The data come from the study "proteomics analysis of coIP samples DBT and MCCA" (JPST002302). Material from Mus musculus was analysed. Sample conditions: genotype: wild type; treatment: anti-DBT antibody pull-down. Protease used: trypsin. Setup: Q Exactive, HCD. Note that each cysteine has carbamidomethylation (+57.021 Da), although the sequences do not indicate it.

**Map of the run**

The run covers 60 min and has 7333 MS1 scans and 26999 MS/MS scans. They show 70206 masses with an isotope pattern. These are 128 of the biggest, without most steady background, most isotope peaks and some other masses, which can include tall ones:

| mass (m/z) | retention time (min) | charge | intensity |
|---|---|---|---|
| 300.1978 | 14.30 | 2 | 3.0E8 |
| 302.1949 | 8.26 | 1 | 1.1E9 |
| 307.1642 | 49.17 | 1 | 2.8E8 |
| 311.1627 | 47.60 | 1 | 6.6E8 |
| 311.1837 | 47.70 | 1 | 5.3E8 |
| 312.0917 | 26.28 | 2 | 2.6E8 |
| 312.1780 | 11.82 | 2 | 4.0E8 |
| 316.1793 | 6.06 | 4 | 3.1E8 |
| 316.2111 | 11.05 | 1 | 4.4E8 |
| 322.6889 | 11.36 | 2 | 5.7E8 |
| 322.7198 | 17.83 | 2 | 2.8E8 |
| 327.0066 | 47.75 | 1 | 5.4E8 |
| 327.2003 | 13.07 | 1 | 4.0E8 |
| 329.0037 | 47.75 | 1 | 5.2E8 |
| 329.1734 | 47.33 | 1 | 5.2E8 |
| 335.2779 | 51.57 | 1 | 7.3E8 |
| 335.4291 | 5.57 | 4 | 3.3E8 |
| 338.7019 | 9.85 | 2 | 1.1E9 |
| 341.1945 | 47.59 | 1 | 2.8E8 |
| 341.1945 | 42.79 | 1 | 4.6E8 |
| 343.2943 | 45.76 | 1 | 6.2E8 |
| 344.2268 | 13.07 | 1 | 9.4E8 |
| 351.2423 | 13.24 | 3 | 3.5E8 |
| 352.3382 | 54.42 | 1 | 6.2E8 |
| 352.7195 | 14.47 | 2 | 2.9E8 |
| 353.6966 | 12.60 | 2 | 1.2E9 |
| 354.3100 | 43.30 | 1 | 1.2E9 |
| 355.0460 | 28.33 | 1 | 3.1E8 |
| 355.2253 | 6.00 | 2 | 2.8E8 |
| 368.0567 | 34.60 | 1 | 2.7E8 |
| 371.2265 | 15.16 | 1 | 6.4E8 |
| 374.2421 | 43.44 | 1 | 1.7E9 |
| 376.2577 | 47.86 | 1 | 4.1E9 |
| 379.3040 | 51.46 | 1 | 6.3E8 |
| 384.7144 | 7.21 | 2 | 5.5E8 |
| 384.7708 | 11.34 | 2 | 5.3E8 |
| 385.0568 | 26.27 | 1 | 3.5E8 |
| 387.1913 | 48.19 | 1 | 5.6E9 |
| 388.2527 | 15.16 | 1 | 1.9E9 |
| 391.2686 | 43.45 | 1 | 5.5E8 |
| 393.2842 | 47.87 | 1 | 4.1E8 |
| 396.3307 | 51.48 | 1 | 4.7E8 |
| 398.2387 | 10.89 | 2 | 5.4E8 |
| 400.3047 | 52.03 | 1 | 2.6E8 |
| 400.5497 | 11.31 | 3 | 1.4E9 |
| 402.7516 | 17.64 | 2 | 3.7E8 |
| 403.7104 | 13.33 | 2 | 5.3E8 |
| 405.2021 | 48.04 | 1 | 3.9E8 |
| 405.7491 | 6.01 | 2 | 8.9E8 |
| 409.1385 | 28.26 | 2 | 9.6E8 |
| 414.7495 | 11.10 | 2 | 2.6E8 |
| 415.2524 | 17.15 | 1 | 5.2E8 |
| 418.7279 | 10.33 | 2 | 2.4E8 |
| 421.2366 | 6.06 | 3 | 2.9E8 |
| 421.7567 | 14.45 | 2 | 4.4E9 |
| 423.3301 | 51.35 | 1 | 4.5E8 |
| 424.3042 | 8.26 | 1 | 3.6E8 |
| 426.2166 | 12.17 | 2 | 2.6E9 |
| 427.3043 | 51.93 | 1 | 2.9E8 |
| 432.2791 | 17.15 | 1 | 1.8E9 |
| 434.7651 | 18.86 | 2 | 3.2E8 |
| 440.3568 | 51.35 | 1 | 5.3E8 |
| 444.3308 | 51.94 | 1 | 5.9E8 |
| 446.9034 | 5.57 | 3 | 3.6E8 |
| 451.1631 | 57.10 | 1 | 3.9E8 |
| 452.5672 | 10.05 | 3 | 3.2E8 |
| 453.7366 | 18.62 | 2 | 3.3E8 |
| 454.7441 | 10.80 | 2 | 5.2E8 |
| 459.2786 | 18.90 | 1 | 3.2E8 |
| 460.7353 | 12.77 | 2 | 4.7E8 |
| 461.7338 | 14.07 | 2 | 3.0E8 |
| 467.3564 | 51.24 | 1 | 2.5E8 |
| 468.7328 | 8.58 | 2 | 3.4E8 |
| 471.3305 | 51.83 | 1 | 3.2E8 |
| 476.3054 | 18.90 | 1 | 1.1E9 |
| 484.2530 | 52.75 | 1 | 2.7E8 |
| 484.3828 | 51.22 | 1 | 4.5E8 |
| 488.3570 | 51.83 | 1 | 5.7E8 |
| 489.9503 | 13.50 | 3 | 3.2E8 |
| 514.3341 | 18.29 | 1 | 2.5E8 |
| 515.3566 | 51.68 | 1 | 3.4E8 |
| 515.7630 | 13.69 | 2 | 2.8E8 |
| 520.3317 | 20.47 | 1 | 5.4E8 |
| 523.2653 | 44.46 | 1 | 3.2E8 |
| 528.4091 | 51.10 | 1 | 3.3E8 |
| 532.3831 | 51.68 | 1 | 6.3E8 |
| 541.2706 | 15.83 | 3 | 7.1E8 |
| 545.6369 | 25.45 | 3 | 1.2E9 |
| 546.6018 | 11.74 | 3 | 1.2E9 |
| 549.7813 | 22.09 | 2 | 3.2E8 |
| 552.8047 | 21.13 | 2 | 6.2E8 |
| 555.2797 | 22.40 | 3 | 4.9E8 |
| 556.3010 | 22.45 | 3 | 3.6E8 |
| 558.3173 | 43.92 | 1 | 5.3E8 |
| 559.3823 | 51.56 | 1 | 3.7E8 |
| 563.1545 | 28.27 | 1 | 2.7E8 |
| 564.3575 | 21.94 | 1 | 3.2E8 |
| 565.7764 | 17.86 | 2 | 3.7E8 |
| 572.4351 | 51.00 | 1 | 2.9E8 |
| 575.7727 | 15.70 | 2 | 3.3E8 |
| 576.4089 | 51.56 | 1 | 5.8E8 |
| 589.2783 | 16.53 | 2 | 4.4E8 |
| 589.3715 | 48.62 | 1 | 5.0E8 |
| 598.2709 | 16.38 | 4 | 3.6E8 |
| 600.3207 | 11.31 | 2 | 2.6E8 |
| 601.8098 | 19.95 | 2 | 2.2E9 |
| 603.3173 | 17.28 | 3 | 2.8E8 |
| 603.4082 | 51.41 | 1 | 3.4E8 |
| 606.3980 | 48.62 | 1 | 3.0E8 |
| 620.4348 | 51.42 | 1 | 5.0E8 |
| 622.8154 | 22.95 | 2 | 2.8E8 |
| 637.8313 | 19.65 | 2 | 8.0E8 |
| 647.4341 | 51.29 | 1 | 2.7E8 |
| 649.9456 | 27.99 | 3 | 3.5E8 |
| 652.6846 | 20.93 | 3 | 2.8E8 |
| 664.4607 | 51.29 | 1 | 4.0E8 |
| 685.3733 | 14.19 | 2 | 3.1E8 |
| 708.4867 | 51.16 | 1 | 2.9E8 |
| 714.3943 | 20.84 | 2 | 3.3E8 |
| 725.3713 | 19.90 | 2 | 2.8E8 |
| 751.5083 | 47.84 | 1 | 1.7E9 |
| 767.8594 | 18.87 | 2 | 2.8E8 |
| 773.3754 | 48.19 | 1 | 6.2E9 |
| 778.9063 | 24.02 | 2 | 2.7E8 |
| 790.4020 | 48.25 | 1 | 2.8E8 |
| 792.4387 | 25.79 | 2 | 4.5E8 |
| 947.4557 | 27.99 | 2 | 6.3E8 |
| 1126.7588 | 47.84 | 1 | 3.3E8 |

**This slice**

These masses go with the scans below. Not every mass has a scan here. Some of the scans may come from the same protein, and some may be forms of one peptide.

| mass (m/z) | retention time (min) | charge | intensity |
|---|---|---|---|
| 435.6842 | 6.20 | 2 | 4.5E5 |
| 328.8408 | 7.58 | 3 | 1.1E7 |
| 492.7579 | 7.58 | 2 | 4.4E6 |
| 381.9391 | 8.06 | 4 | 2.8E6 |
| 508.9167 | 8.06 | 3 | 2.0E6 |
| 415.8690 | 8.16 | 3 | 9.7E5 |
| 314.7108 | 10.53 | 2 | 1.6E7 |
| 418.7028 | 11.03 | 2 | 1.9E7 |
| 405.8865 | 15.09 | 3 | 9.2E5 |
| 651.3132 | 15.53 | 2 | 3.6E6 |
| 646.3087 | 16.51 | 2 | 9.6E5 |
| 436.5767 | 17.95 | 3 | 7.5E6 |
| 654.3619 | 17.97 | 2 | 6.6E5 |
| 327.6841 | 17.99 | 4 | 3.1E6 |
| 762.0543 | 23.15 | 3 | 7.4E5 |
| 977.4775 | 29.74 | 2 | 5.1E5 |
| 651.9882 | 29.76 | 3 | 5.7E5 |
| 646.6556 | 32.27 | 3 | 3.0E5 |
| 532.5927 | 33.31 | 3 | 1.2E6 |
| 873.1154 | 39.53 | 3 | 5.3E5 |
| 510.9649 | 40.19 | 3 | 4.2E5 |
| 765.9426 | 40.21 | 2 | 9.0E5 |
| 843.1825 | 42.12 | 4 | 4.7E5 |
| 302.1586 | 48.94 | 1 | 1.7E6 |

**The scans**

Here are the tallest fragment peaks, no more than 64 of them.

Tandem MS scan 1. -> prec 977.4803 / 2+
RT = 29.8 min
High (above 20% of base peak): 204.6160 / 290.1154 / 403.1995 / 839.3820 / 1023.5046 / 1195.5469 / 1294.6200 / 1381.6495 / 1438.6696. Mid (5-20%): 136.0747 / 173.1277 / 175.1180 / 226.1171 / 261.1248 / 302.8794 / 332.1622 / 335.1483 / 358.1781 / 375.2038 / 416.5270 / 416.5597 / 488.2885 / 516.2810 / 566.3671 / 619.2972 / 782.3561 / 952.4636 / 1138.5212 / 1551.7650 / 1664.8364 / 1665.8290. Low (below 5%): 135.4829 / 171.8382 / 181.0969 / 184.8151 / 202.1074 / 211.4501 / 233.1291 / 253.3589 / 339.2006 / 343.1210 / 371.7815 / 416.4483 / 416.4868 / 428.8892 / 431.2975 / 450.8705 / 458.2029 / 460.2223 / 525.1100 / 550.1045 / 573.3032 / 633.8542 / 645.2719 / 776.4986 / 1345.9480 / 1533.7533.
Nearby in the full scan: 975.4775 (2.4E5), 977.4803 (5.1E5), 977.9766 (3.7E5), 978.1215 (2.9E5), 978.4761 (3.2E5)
Peak identities: 175.12 = y1 +R; 335.15 = y2 +C; 619.30 = y5 +GNI; 782.36 = y6 +Y; 839.38 = y7 +G; 952.46 = y8 +L; 1023.50 = y9 +A; 1138.52 = y10 +D; 1195.55 = y11 +G; 1294.62 = y12 +V; 1381.65 = y13 +S; 1438.67 = y14 +G; 1551.77 = y15 +L; 1664.84 = y16 +L; 290.12 = b3 +AAM[Oxidation]; 403.20 = b4 +L; 516.28 = b5 +L; 573.30 = b6 +G; 1533.75 = y15-H2O; 226.12 = b3-CH4SO; 339.20 = b4-CH4SO; 375.20 = a4; 488.29 = a5; 233.13 = int. M[Oxidation]L-CO; 261.12 = int. M[Oxidation]L; 332.16 = int. AM[Oxidation]L; 136.07 = Y immonium; 1665.83 = y16+i
Peptide: AAM[Oxidation]LLGSVGDALGYGNICR, 99%
Protein: Inactive ADP-ribosyltransferase ARH2 (Adprhl1, Q8BGK2)

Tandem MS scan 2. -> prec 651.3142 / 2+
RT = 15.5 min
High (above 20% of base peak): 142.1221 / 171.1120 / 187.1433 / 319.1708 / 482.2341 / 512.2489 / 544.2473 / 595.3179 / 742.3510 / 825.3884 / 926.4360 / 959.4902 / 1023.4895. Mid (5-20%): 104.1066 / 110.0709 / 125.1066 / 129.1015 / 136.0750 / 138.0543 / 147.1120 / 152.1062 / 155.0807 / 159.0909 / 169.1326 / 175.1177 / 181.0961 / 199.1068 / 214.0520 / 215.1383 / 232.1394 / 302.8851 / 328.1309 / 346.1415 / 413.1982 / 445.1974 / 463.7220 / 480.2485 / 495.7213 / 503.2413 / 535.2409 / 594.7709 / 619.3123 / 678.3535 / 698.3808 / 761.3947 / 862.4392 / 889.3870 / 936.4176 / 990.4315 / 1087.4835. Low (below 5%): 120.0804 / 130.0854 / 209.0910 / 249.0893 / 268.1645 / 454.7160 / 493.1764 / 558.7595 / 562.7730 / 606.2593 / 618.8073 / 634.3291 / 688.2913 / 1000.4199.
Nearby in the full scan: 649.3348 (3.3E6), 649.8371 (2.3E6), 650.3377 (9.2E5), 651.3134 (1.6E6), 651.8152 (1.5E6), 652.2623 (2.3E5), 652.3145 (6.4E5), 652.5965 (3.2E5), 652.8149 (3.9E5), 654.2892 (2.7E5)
Peak identities: 175.12 = y1 +R; 232.14 = y2 +G; 319.17 = y3 +S; 482.23 = y4 +Y; 595.32 = y5 +L; 742.35 = y6 +M[Oxidation]; 889.39 = y7 +M[Oxidation]; 445.20 = y7(2+); 990.43 = y8 +T; 495.72 = y8(2+); 1087.48 = y9 +P; 544.25 = y9(2+); 594.77 = y10(2+) +T; 215.14 = b2 +LT; 678.35 = y6-CH4SO; 825.39 = y7-CH4SO; 413.20 = y7-CH4SO(2+); 926.44 = y8-CH4SO; 463.72 = y8-CH4SO(2+); 1023.49 = y9-CH4SO; 512.25 = y9-CH4SO(2+); 535.24 = y9-H2O(2+); 562.77 = y10-CH4SO(2+); 187.14 = a2; 619.31 = precursor-CH4SO(2+); 171.11 = int. TP-CO; 181.10 = int. TP-H2O; 199.11 = int. TP; 249.09 = int. TM[Oxidation]; 328.13 = int. PTM[Oxidation]-H2O; 346.14 = int. PTM[Oxidation]; 493.18 = int. PTM[Oxidation]M[Oxidation]; 606.26 = int. PTM[Oxidation]M[Oxidation]L; 136.08 = Y immonium
Peptide: LTPTM[Oxidation]M[Oxidation]LYSGR, 99%
Protein: Branched-chain alpha-ketoacid dehydrogenase kinase (Bckdk, O55028)

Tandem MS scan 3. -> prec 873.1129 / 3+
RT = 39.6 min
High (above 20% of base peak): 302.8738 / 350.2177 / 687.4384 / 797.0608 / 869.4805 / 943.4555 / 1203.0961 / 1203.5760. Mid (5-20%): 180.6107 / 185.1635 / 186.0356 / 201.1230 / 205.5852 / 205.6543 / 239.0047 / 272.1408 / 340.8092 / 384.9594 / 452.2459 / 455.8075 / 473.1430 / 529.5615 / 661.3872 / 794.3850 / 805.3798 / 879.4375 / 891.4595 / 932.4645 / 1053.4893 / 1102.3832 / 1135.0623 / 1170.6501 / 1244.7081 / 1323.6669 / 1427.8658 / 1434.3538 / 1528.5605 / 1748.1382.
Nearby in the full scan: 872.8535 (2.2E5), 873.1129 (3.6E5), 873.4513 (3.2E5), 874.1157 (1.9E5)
Peak identities: 661.39 = y6; 869.48 = y8 +HA; 1170.65 = y11 +TTV; 1203.10 = y22(2+); 350.22 = b3 +VIH; 1203.58 = b11; 943.46 = b17(2+); 185.16 = a2
Peptide: VIHDNFGIVEGLMTTVHAITATQK plus a sodium ion in place of a proton (+21.982 Da), site not determined, 40%; else none of these, 60%
Protein: Glyceraldehyde-3-phosphate dehydrogenase (Gapdh, P16858), if the peptide is right

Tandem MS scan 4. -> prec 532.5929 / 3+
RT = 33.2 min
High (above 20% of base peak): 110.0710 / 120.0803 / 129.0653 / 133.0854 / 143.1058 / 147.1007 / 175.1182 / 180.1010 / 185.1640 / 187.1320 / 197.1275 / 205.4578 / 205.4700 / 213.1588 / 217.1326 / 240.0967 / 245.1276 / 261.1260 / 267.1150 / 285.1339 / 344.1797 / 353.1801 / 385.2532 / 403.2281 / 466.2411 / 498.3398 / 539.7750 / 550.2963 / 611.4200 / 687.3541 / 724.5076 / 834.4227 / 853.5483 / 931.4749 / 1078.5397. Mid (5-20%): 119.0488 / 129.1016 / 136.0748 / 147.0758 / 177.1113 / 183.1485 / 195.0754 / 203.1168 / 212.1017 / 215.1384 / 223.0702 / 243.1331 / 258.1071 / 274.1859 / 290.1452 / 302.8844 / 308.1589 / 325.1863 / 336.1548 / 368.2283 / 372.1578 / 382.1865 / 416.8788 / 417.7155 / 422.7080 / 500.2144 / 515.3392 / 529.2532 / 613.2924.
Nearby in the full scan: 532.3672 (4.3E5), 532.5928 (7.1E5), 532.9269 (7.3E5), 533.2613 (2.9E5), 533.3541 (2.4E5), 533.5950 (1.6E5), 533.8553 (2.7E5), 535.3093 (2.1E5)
Peak identities: 175.12 = y1 +R; 290.15 = y2 +D; 403.23 = y3 +L; 550.30 = y4 +F; 687.35 = y5 +H; 344.18 = y5(2+); 834.42 = y6 +F; 417.72 = y6(2+); 931.47 = y7 +P; 466.24 = y7(2+); 1078.54 = y8 +F; 539.78 = y8(2+); 613.29 = y9(2+) +M[Oxidation]; 258.11 = b2 +EQ; 240.10 = b2-H2O; 353.18 = b3-H2O; 500.21 = b4-H2O; 217.13 = int. FP-CO; 245.13 = int. FP; 261.13 = int. LM[Oxidation]; 285.13 = int. FH; 382.19 = int. PFH; 529.25 = int. FPFH; 110.07 = H immonium; 120.08 = F immonium
Peptide: EQLM[Oxidation]FPFHFLDR, 99%
Protein: Small ribosomal subunit protein uS9m (Mrps9, Q9D7N3)
Further peaks fit a co-eluting peptide: VLELLLPIR/2 at m/z 533.35, with 213.16 = b2; 385.25 = y3; 498.34 = y4; 611.42 = y5; 724.51 = y6; 853.55 = y7

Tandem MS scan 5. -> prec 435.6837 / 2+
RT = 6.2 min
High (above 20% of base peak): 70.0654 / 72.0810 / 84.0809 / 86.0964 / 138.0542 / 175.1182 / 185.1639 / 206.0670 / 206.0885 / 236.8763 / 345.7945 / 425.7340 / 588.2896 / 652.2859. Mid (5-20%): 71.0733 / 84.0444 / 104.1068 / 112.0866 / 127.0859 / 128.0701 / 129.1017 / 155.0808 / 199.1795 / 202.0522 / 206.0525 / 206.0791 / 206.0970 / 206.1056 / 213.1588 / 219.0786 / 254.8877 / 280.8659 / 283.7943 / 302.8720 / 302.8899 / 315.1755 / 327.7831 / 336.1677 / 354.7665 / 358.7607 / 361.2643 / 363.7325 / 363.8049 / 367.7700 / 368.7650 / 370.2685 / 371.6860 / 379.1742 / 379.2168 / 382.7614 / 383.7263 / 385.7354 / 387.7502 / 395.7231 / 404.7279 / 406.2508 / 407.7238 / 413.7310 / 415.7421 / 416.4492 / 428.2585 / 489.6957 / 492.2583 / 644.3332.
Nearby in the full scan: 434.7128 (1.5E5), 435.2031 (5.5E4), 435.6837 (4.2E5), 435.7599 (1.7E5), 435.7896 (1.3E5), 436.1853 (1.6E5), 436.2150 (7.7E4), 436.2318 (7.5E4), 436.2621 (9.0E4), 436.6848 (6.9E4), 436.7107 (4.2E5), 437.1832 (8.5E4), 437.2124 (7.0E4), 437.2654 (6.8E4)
Peak identities: 175.12 = y1 +R; 379.17 = y3 +GM[Oxidation]; 492.26 = y4 +I; 652.29 = y5 +C; 219.08 = b2 +AM[Oxidation]; 315.18 = y3-CH4SO; 428.26 = y4-CH4SO; 588.29 = y5-CH4SO; 155.08 = b2-CH4SO; 86.10 = L/I immonium; 112.09 = R-NH3 immonium
Peptide: AM[Oxidation]CIGM[Oxidation]R, 98%
Protein: Inactive ADP-ribosyltransferase ARH2 (Adprhl1, Q8BGK2)

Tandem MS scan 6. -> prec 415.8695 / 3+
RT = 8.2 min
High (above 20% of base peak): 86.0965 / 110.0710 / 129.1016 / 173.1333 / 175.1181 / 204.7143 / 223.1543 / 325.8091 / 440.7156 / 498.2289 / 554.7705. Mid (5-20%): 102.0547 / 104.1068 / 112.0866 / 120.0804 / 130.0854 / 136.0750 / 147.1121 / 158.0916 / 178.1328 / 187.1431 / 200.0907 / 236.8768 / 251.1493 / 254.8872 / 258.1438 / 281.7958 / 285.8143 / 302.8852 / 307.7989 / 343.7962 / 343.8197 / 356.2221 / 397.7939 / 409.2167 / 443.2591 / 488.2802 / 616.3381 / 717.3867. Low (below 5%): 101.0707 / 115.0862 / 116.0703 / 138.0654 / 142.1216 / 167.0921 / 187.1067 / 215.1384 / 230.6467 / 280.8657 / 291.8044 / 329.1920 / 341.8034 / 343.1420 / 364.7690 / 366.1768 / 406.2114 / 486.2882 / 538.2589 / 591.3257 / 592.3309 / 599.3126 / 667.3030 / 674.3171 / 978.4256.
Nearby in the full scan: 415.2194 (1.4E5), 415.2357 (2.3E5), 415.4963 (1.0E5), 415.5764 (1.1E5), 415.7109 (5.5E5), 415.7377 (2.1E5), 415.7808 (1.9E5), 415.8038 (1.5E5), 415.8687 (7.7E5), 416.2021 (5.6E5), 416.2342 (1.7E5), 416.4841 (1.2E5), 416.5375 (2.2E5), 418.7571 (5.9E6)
Peak identities: 175.12 = y1 +R; 409.22 = y3 +SF; 538.26 = y4 +E; 667.30 = y5 +E; 440.72 = y7(2+) +GR; 498.23 = y8(2+) +D; 554.77 = y9(2+) +I; 251.15 = b2 +HI; 366.18 = b3 +D; 158.09 = y1-NH3; 978.43 = y8-NH3; 223.15 = a2; 86.10 = L/I immonium; 102.05 = E immonium; 110.07 = H immonium; 112.09 = R-NH3 immonium; 120.08 = F immonium
Peptide: HIDGREESFR, 99%
Protein: Branched-chain alpha-ketoacid dehydrogenase kinase (Bckdk, O55028)

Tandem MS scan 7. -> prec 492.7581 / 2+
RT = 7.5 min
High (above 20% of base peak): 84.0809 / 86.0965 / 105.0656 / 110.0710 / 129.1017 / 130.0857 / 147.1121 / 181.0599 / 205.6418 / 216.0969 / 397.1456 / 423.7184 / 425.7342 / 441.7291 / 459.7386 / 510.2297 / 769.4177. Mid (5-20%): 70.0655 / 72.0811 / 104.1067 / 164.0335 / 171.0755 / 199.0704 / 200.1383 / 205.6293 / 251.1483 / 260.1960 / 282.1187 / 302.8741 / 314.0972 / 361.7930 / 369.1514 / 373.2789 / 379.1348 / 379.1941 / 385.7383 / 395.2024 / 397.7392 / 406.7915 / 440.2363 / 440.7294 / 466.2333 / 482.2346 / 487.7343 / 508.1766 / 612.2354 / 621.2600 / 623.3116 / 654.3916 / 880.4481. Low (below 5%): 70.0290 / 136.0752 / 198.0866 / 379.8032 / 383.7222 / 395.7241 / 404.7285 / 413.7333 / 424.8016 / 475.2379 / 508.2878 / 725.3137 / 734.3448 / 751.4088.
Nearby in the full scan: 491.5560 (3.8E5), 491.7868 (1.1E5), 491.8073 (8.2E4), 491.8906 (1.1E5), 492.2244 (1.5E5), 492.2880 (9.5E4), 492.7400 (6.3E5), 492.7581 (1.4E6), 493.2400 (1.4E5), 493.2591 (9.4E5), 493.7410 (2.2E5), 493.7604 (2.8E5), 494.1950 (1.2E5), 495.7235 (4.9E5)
Peak identities: 147.11 = y1 +K; 260.20 = y2 +L; 373.28 = y3 +L; 654.39 = y6 +GSH; 769.42 = y7 +D; 216.10 = b2 +SQ; 612.24 = b6; 725.31 = b7 +L; 129.10 = y1-H2O; 130.09 = y1-NH3; 751.41 = y7-H2O; 880.45 = y8-NH3; 440.24 = y8-H2O(2+); 440.73 = y8-NH3(2+); 198.09 = b2-H2O; 199.07 = b2-NH3; 314.10 = b3-NH3; 282.12 = int. GSH; 395.20 = int. GSHL; 397.15 = int. DGSH; 84.08 = K-NH3 immonium; 86.10 = L/I immonium; 110.07 = H immonium
Peptide: SQDGSHLLK, 99%
Protein: Branched-chain alpha-ketoacid dehydrogenase kinase (Bckdk, O55028)

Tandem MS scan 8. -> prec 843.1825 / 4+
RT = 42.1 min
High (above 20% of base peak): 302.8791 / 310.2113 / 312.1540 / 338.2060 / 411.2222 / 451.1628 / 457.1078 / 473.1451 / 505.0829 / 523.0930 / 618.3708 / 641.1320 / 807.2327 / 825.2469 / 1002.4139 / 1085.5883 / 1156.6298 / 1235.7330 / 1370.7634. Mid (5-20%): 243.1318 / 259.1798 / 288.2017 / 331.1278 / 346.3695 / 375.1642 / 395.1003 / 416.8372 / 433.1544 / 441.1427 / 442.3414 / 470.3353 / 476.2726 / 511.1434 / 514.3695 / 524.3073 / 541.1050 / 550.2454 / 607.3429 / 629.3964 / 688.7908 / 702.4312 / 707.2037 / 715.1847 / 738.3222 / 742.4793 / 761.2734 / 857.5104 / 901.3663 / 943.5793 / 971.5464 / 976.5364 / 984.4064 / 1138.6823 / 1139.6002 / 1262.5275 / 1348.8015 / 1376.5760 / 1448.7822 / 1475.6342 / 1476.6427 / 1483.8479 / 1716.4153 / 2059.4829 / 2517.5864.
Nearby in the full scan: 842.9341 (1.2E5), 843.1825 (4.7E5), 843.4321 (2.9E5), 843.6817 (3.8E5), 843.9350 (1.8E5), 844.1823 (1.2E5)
Peak identities: 288.20 = y2 +IR; 514.37 = y4 +LI; 629.40 = y5 +D; 742.48 = y6 +I; 857.51 = y7 +D; 971.55 = y8 +N; 1085.59 = y9 +N; 1156.63 = y10 +A; 1370.76 = y12 +TI; 1483.85 = y13 +I; 901.37 = b8; 1002.41 = b9 +T; 550.25 = b10(2+) +P; 1262.53 = b11 +Y; 1376.58 = b12 +N; 688.79 = b12(2+); 1475.63 = b13 +V; 738.32 = b13(2+); 1139.60 = y10-NH3; 984.41 = b9-H2O; 312.15 = int. VPD; 375.16 = int. PYN; 411.22 = int. VPDV; 524.31 = int. PDVVI; 1476.64 = b13+i
Peptide: ATM[Oxidation]ESHLDTPYNVPDVVITIANNDIDLIIR via the M+1 peak, 98%
Protein: Branched-chain alpha-ketoacid dehydrogenase kinase (Bckdk, O55028)

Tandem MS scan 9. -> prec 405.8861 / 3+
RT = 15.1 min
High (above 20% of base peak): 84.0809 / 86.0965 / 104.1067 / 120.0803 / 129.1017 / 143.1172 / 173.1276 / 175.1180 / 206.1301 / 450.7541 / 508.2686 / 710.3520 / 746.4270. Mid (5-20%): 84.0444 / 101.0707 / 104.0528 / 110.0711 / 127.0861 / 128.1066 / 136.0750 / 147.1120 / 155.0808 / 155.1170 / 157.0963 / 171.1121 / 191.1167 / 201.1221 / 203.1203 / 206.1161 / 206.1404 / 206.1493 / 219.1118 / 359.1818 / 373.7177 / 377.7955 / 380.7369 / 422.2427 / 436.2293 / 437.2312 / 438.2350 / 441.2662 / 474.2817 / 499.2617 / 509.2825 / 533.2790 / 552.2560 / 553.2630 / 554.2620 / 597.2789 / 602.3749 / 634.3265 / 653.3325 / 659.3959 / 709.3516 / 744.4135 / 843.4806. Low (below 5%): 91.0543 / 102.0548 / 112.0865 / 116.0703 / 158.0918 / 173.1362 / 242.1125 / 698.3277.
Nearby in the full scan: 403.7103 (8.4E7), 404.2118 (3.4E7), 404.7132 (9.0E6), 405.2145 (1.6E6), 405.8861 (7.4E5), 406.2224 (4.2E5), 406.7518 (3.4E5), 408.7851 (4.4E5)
Peak identities: 175.12 = y1 +R; 474.28 = y3 +LW; 602.37 = y4 +K; 659.40 = y5 +G; 746.43 = y6 +S; 373.72 = y6(2+); 843.48 = y7 +P; 422.24 = y7(2+); 450.75 = y8(2+) +G; 508.27 = y9(2+) +D; 201.12 = b2 +TV; 158.09 = y1-NH3; 499.26 = y9-H2O(2+); 173.13 = a2; 127.09 = int. GP-CO; 155.08 = int. GP; 242.11 = int. GPS; 84.08 = K-NH3 immonium; 86.10 = L/I immonium; 112.09 = R-NH3 immonium
Peptide: TVDGPSGKLWR, 99%
Protein: Glyceraldehyde-3-phosphate dehydrogenase (Gapdh, P16858)

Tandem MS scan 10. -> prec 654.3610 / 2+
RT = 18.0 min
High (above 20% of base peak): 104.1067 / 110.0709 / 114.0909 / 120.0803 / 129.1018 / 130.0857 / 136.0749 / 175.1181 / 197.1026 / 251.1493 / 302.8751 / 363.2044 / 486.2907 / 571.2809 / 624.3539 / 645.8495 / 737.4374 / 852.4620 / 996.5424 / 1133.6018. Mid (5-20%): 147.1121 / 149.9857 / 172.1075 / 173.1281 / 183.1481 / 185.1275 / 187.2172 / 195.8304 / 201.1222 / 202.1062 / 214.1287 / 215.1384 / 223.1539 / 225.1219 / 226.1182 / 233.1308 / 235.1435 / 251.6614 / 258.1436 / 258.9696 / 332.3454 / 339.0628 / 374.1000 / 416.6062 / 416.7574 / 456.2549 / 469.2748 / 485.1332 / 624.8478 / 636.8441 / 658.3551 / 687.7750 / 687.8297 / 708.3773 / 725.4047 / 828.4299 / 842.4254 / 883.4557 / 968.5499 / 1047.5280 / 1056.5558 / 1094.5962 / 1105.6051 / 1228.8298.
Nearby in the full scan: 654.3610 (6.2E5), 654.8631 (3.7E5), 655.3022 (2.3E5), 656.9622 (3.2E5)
Peak identities: 175.12 = y1 +R; 624.35 = y6; 737.44 = y7 +L; 852.46 = y8 +D; 1094.60 = y10 +LE; 214.13 = b2 +GR; 456.25 = b4 +LE; 571.28 = b5 +D; 883.46 = b9; 996.54 = b10 +L; 1133.60 = b11 +H; 197.10 = b2-NH3; 968.55 = a10; 1105.61 = a11; 645.85 = precursor-NH3(2+); 110.07 = H immonium
Peptide: GRLEDLGAALHR, 99%
Protein: Inactive ADP-ribosyltransferase ARH2 (Adprhl1, Q8BGK2)

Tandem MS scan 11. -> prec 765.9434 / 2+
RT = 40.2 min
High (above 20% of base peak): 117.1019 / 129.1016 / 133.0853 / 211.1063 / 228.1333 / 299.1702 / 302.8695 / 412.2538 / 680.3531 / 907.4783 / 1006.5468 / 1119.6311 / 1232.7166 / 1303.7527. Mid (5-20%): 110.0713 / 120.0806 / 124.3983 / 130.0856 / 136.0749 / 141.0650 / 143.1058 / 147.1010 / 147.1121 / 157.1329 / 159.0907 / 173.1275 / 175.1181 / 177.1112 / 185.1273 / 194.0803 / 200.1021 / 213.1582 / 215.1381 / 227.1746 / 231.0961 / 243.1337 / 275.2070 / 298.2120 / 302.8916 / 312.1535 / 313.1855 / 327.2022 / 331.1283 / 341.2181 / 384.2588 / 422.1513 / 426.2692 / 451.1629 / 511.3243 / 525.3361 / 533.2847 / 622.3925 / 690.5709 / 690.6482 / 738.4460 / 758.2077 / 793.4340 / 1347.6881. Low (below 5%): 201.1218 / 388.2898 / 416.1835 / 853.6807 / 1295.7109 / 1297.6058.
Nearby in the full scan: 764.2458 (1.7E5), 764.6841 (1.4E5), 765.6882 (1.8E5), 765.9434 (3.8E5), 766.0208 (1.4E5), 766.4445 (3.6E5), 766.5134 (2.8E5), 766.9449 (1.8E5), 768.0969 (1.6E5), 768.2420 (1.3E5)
Peak identities: 175.12 = y1 +R; 533.28 = y5; 680.35 = y6 +F; 793.43 = y7 +I; 907.48 = y8 +N; 1006.55 = y9 +V; 1119.63 = y10 +L; 1232.72 = y11 +I; 1303.75 = y12 +A; 228.13 = b2 +VQ; 299.17 = b3 +A; 412.25 = b4 +I; 525.34 = b5 +L; 738.45 = b7 +VN; 211.11 = b2-NH3; 384.26 = a4; 157.13 = int. AI-CO; 185.13 = int. AI; 200.10 = int. QA; 213.16 = int. LV; 227.17 = int. IL; 298.21 = int. AIL; 313.19 = int. QAI; 327.20 = int. LVN; 426.27 = int. QAIL; 120.08 = F immonium
Peptide: VQAILVNIFGGIMR, 99%
Protein: Succinate--CoA ligase [ADP-forming] subunit beta, mitochondrial (Sucla2, Q9Z2I9)

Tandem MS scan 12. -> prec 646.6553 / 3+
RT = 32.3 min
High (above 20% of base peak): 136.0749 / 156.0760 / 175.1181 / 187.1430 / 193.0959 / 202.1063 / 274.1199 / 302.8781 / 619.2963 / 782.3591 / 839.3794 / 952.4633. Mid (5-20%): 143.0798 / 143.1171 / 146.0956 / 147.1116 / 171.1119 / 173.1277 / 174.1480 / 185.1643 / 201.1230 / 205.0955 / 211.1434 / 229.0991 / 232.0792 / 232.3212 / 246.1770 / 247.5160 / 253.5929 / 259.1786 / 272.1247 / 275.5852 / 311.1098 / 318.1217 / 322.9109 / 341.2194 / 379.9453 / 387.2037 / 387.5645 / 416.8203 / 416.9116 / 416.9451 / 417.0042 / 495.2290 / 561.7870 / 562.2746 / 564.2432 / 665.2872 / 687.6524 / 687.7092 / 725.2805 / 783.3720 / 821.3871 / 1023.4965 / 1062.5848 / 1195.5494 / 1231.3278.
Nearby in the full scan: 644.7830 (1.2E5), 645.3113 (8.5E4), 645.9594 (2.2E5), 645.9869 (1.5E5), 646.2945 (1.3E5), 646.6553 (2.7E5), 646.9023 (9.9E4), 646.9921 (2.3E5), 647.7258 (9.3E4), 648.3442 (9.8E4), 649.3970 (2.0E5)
Compared with scan 1, this peptide measures about 16.00 Da lighter. Shared peaks include that scan's y1, y5, y6, y7, y8, y9 and y11. Moved by the same mass: scan 1's b3 to 274.12, b4 to 387.20.
Peak identities: 175.12 = y1 +R; 562.27 = y4 +NIC; 619.30 = y5 +G; 782.36 = y6 +Y; 839.38 = y7 +G; 952.46 = y8 +L; 1023.50 = y9 +A; 1195.55 = y11 +GD; 143.08 = b2 +AA; 274.12 = b3 +M; 387.20 = b4 +L; 318.12 = y2-NH3; 143.12 = int. LG-CO; 171.11 = int. LG; 272.12 = int. VGD; 136.07 = Y immonium
Peptide: AAMLLGSVGDALGYGNICR, 99%
Protein: Inactive ADP-ribosyltransferase ARH2 (Adprhl1, Q8BGK2)

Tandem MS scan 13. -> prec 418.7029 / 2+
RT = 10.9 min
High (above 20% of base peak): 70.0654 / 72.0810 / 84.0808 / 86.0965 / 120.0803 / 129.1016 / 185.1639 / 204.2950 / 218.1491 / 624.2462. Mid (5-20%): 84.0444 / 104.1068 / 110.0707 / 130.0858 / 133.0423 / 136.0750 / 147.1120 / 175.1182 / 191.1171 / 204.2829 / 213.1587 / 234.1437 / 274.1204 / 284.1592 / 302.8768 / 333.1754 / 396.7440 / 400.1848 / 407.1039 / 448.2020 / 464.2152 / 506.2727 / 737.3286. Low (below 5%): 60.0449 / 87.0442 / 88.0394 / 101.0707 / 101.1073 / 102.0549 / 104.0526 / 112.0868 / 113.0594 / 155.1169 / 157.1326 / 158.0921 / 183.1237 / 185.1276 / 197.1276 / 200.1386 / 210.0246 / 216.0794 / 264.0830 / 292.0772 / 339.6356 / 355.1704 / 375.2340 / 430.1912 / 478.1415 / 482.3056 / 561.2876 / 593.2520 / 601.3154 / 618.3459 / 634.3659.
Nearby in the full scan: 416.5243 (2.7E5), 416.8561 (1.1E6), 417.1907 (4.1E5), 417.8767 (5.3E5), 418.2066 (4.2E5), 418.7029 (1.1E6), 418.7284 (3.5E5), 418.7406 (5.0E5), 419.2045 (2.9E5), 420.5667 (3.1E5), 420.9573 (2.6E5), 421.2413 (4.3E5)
Peak identities: 147.11 = y1 +K; 218.15 = y2 +A; 333.18 = y3 +D; 464.22 = y4 +M; 624.25 = y5 +C; 737.33 = y6 +L; 213.16 = b2 +VL; 129.10 = y1-H2O; 130.09 = y1-NH3; 200.14 = y2-H2O; 185.16 = a2; 264.08 = int. CM-CO; 274.12 = int. LC; 292.08 = int. CM; 407.10 = int. CMD; 478.14 = int. CMDA; 72.08 = V immonium; 84.08 = K-NH3 immonium; 86.10 = L/I immonium; 88.04 = D immonium; 101.11 = K immonium; 104.05 = M immonium; 133.04 = C(cam) immonium
Peptide: VLCMDAK, 99%
Protein: Succinate--CoA ligase [ADP-forming] subunit beta, mitochondrial (Sucla2, Q9Z2I9)

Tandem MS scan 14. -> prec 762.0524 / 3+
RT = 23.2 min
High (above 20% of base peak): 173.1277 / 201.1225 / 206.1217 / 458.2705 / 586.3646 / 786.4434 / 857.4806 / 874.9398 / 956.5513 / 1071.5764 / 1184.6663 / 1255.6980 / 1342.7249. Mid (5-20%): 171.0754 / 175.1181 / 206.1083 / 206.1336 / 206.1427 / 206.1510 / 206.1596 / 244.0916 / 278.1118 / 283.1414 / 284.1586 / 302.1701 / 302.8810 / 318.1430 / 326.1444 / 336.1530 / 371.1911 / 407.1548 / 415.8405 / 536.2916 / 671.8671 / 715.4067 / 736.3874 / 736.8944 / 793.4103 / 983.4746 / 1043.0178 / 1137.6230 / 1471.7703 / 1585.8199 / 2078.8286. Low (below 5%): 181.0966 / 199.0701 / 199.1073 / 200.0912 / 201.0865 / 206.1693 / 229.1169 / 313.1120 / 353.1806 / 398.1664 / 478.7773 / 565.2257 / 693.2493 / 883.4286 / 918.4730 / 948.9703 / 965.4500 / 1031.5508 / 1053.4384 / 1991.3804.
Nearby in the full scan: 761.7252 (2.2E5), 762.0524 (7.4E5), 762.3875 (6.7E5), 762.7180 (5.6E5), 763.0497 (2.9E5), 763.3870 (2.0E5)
Peak identities: 175.12 = y1 +R; 458.27 = y4 +PSV; 586.36 = y5 +K; 715.41 = y6 +E; 786.44 = y7 +A; 857.48 = y8 +A; 956.55 = y9 +V; 478.78 = y9(2+); 1071.58 = y10 +D; 536.29 = y10(2+); 1184.67 = y11 +I; 1255.70 = y12 +A; 1342.72 = y13 +S; 671.87 = y13(2+); 1471.77 = y14 +Q[Deamidated]; 736.39 = y14(2+); 1585.82 = y15 +N; 793.41 = y15(2+); 874.94 = y16(2+) +Y; 201.12 = b2 +TV; 302.17 = b3 +T; 983.47 = y18-NH3(2+); 284.16 = b3-H2O; 371.19 = b4-H2O; 173.13 = a2; 201.09 = int. AE; 229.12 = int. ID; 244.09 = int. NQ[Deamidated]; 278.11 = int. YN; 318.14 = int. TSF-H2O; 336.15 = int. TSF; 398.17 = int. SFY; 407.15 = int. YNQ[Deamidated]; 736.89 = y14(2+)+i
Peptide: TVTSFYNQ[Deamidated]SAIDVAAEKPSVR, 98%
Protein: Branched-chain alpha-ketoacid dehydrogenase kinase (Bckdk, O55028)

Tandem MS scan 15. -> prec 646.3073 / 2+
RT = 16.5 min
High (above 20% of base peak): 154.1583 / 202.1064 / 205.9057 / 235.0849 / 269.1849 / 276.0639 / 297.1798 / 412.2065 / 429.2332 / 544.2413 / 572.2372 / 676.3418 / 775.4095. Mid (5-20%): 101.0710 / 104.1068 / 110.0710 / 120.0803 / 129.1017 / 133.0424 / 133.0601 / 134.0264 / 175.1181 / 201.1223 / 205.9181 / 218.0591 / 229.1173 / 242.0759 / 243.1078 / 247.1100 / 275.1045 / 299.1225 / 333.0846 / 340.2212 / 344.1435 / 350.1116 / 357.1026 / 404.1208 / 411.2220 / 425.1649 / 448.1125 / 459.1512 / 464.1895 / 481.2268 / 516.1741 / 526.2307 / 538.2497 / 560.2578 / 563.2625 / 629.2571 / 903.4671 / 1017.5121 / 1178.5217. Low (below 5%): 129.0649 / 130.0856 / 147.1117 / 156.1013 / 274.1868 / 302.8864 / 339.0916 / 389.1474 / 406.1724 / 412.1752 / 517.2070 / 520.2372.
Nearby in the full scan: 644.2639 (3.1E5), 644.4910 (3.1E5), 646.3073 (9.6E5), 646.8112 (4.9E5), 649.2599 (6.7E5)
Peak identities: 175.12 = y1 +R; 464.19 = y3 +CE; 563.26 = y4 +V; 676.34 = y5 +L; 775.41 = y6 +V; 903.47 = y7 +Q; 1178.52 = y9 +CN[Deamidated]; 389.15 = b3 +ICN[Deamidated]; 517.21 = b4 +Q; 101.07 = Q immonium; 133.04 = C(cam) immonium
Peptide: ICN[Deamidated]QVLVCER, 40%; else none of these, 60%
Protein: Succinate--CoA ligase [ADP-forming] subunit beta, mitochondrial (Sucla2, Q9Z2I9), if the peptide is right

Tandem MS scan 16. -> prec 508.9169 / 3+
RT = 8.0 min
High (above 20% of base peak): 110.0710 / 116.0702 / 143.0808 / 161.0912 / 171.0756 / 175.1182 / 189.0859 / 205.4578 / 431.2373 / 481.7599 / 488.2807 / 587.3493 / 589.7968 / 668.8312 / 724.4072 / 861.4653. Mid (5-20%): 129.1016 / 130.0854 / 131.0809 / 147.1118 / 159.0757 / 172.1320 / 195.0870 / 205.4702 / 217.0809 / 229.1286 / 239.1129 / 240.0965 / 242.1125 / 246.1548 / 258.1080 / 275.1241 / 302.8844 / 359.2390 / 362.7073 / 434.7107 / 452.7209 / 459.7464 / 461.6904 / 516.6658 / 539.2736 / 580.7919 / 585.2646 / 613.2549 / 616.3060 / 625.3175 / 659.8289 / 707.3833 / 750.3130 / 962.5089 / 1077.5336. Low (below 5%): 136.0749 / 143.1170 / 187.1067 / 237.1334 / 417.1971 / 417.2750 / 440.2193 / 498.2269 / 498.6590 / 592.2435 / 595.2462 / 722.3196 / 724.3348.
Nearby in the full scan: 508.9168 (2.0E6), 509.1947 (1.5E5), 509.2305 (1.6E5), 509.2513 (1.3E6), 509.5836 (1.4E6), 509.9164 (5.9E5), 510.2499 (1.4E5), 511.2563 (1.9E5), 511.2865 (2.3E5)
Peak identities: 175.12 = y1 +R; 246.15 = y2 +A; 359.24 = y3 +L; 488.28 = y4 +E; 587.35 = y5 +V; 724.41 = y6 +H; 362.71 = y6(2+); 861.47 = y7 +H; 431.24 = y7(2+); 962.51 = y8 +T; 481.76 = y8(2+); 1077.53 = y9 +D; 539.27 = y9(2+); 589.80 = y10(2+) +T; 625.32 = y11(2+) +A; 668.83 = y12(2+) +S; 189.09 = b2 +ST; 229.13 = y2-NH3; 707.38 = y6-NH3; 580.79 = y10-H2O(2+); 616.31 = y11-H2O(2+); 659.83 = y12-H2O(2+); 171.08 = b2-H2O; 258.11 = b3-H2O; 161.09 = a2; 131.08 = int. SA-CO; 159.08 = int. SA; 217.08 = int. TD; 237.13 = int. HV; 239.11 = int. TH; 275.12 = int. HH; 110.07 = H immonium
Peptide: STSATDTHHVELAR, 99%
Protein: Branched-chain alpha-ketoacid dehydrogenase kinase (Bckdk, O55028)

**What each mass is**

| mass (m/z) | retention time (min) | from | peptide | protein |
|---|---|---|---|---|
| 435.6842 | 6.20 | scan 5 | AM[Oxidation]CIGM[Oxidation]R | Adprhl1 |
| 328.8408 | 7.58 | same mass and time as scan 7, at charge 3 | SQDGSHLLK | Bckdk |
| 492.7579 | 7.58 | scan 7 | SQDGSHLLK | Bckdk |
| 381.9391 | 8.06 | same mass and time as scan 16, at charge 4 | STSATDTHHVELAR | Bckdk |
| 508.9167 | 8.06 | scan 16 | STSATDTHHVELAR | Bckdk |
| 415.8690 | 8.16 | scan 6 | HIDGREESFR | Bckdk |
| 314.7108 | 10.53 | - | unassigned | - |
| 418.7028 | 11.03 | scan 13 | VLCMDAK | Sucla2 |
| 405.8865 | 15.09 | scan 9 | TVDGPSGKLWR | Gapdh |
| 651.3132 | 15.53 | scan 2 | LTPTM[Oxidation]M[Oxidation]LYSGR | Bckdk |
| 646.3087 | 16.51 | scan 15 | ICN[Deamidated]QVLVCER (only a guess) | Sucla2, if the peptide is right |
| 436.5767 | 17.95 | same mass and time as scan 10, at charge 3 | GRLEDLGAALHR | Adprhl1 |
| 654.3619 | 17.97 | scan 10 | GRLEDLGAALHR | Adprhl1 |
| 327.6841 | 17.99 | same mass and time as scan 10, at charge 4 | GRLEDLGAALHR | Adprhl1 |
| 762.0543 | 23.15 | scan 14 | TVTSFYNQ[Deamidated]SAIDVAAEKPSVR | Bckdk |
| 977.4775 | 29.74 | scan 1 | AAM[Oxidation]LLGSVGDALGYGNICR | Adprhl1 |
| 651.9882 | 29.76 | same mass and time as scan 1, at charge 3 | AAM[Oxidation]LLGSVGDALGYGNICR | Adprhl1 |
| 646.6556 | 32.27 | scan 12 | AAMLLGSVGDALGYGNICR | Adprhl1 |
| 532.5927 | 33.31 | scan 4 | EQLM[Oxidation]FPFHFLDR | Mrps9 |
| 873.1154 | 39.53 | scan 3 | VIHDNFGIVEGLMTTVHAITATQK and a sodium ion in place of a proton (+21.982 Da), position not fixed by the fragments (only a guess) | Gapdh, if the peptide is right |
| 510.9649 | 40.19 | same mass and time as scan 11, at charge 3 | VQAILVNIFGGIMR | Sucla2 |
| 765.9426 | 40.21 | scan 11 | VQAILVNIFGGIMR | Sucla2 |
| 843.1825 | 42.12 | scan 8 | ATM[Oxidation]ESHLDTPYNVPDVVITIANNDIDLIIR via the M+1 peak | Bckdk |
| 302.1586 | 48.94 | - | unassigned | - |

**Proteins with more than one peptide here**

- Scans 1, 5, 10 and 12: 3 peptides of Inactive ADP-ribosyltransferase ARH2 (Adprhl1, Q8BGK2). These scans cover residues 6-24, 135-141 and 336-347 of its 353 residues.
- Scans 2, 6, 7, 8, 14 and 16: 6 peptides of Branched-chain alpha-ketoacid dehydrogenase kinase (Bckdk, O55028). These scans cover residues 31-44, 49-89, 283-312 and 402-411 of its 412 residues.
- Scans 11 and 13: 2 peptides of Succinate--CoA ligase [ADP-forming] subunit beta, mitochondrial (Sucla2, Q9Z2I9). These scans cover residues 268-274 and 370-383 of its 463 residues. Scan 15 may belong here too.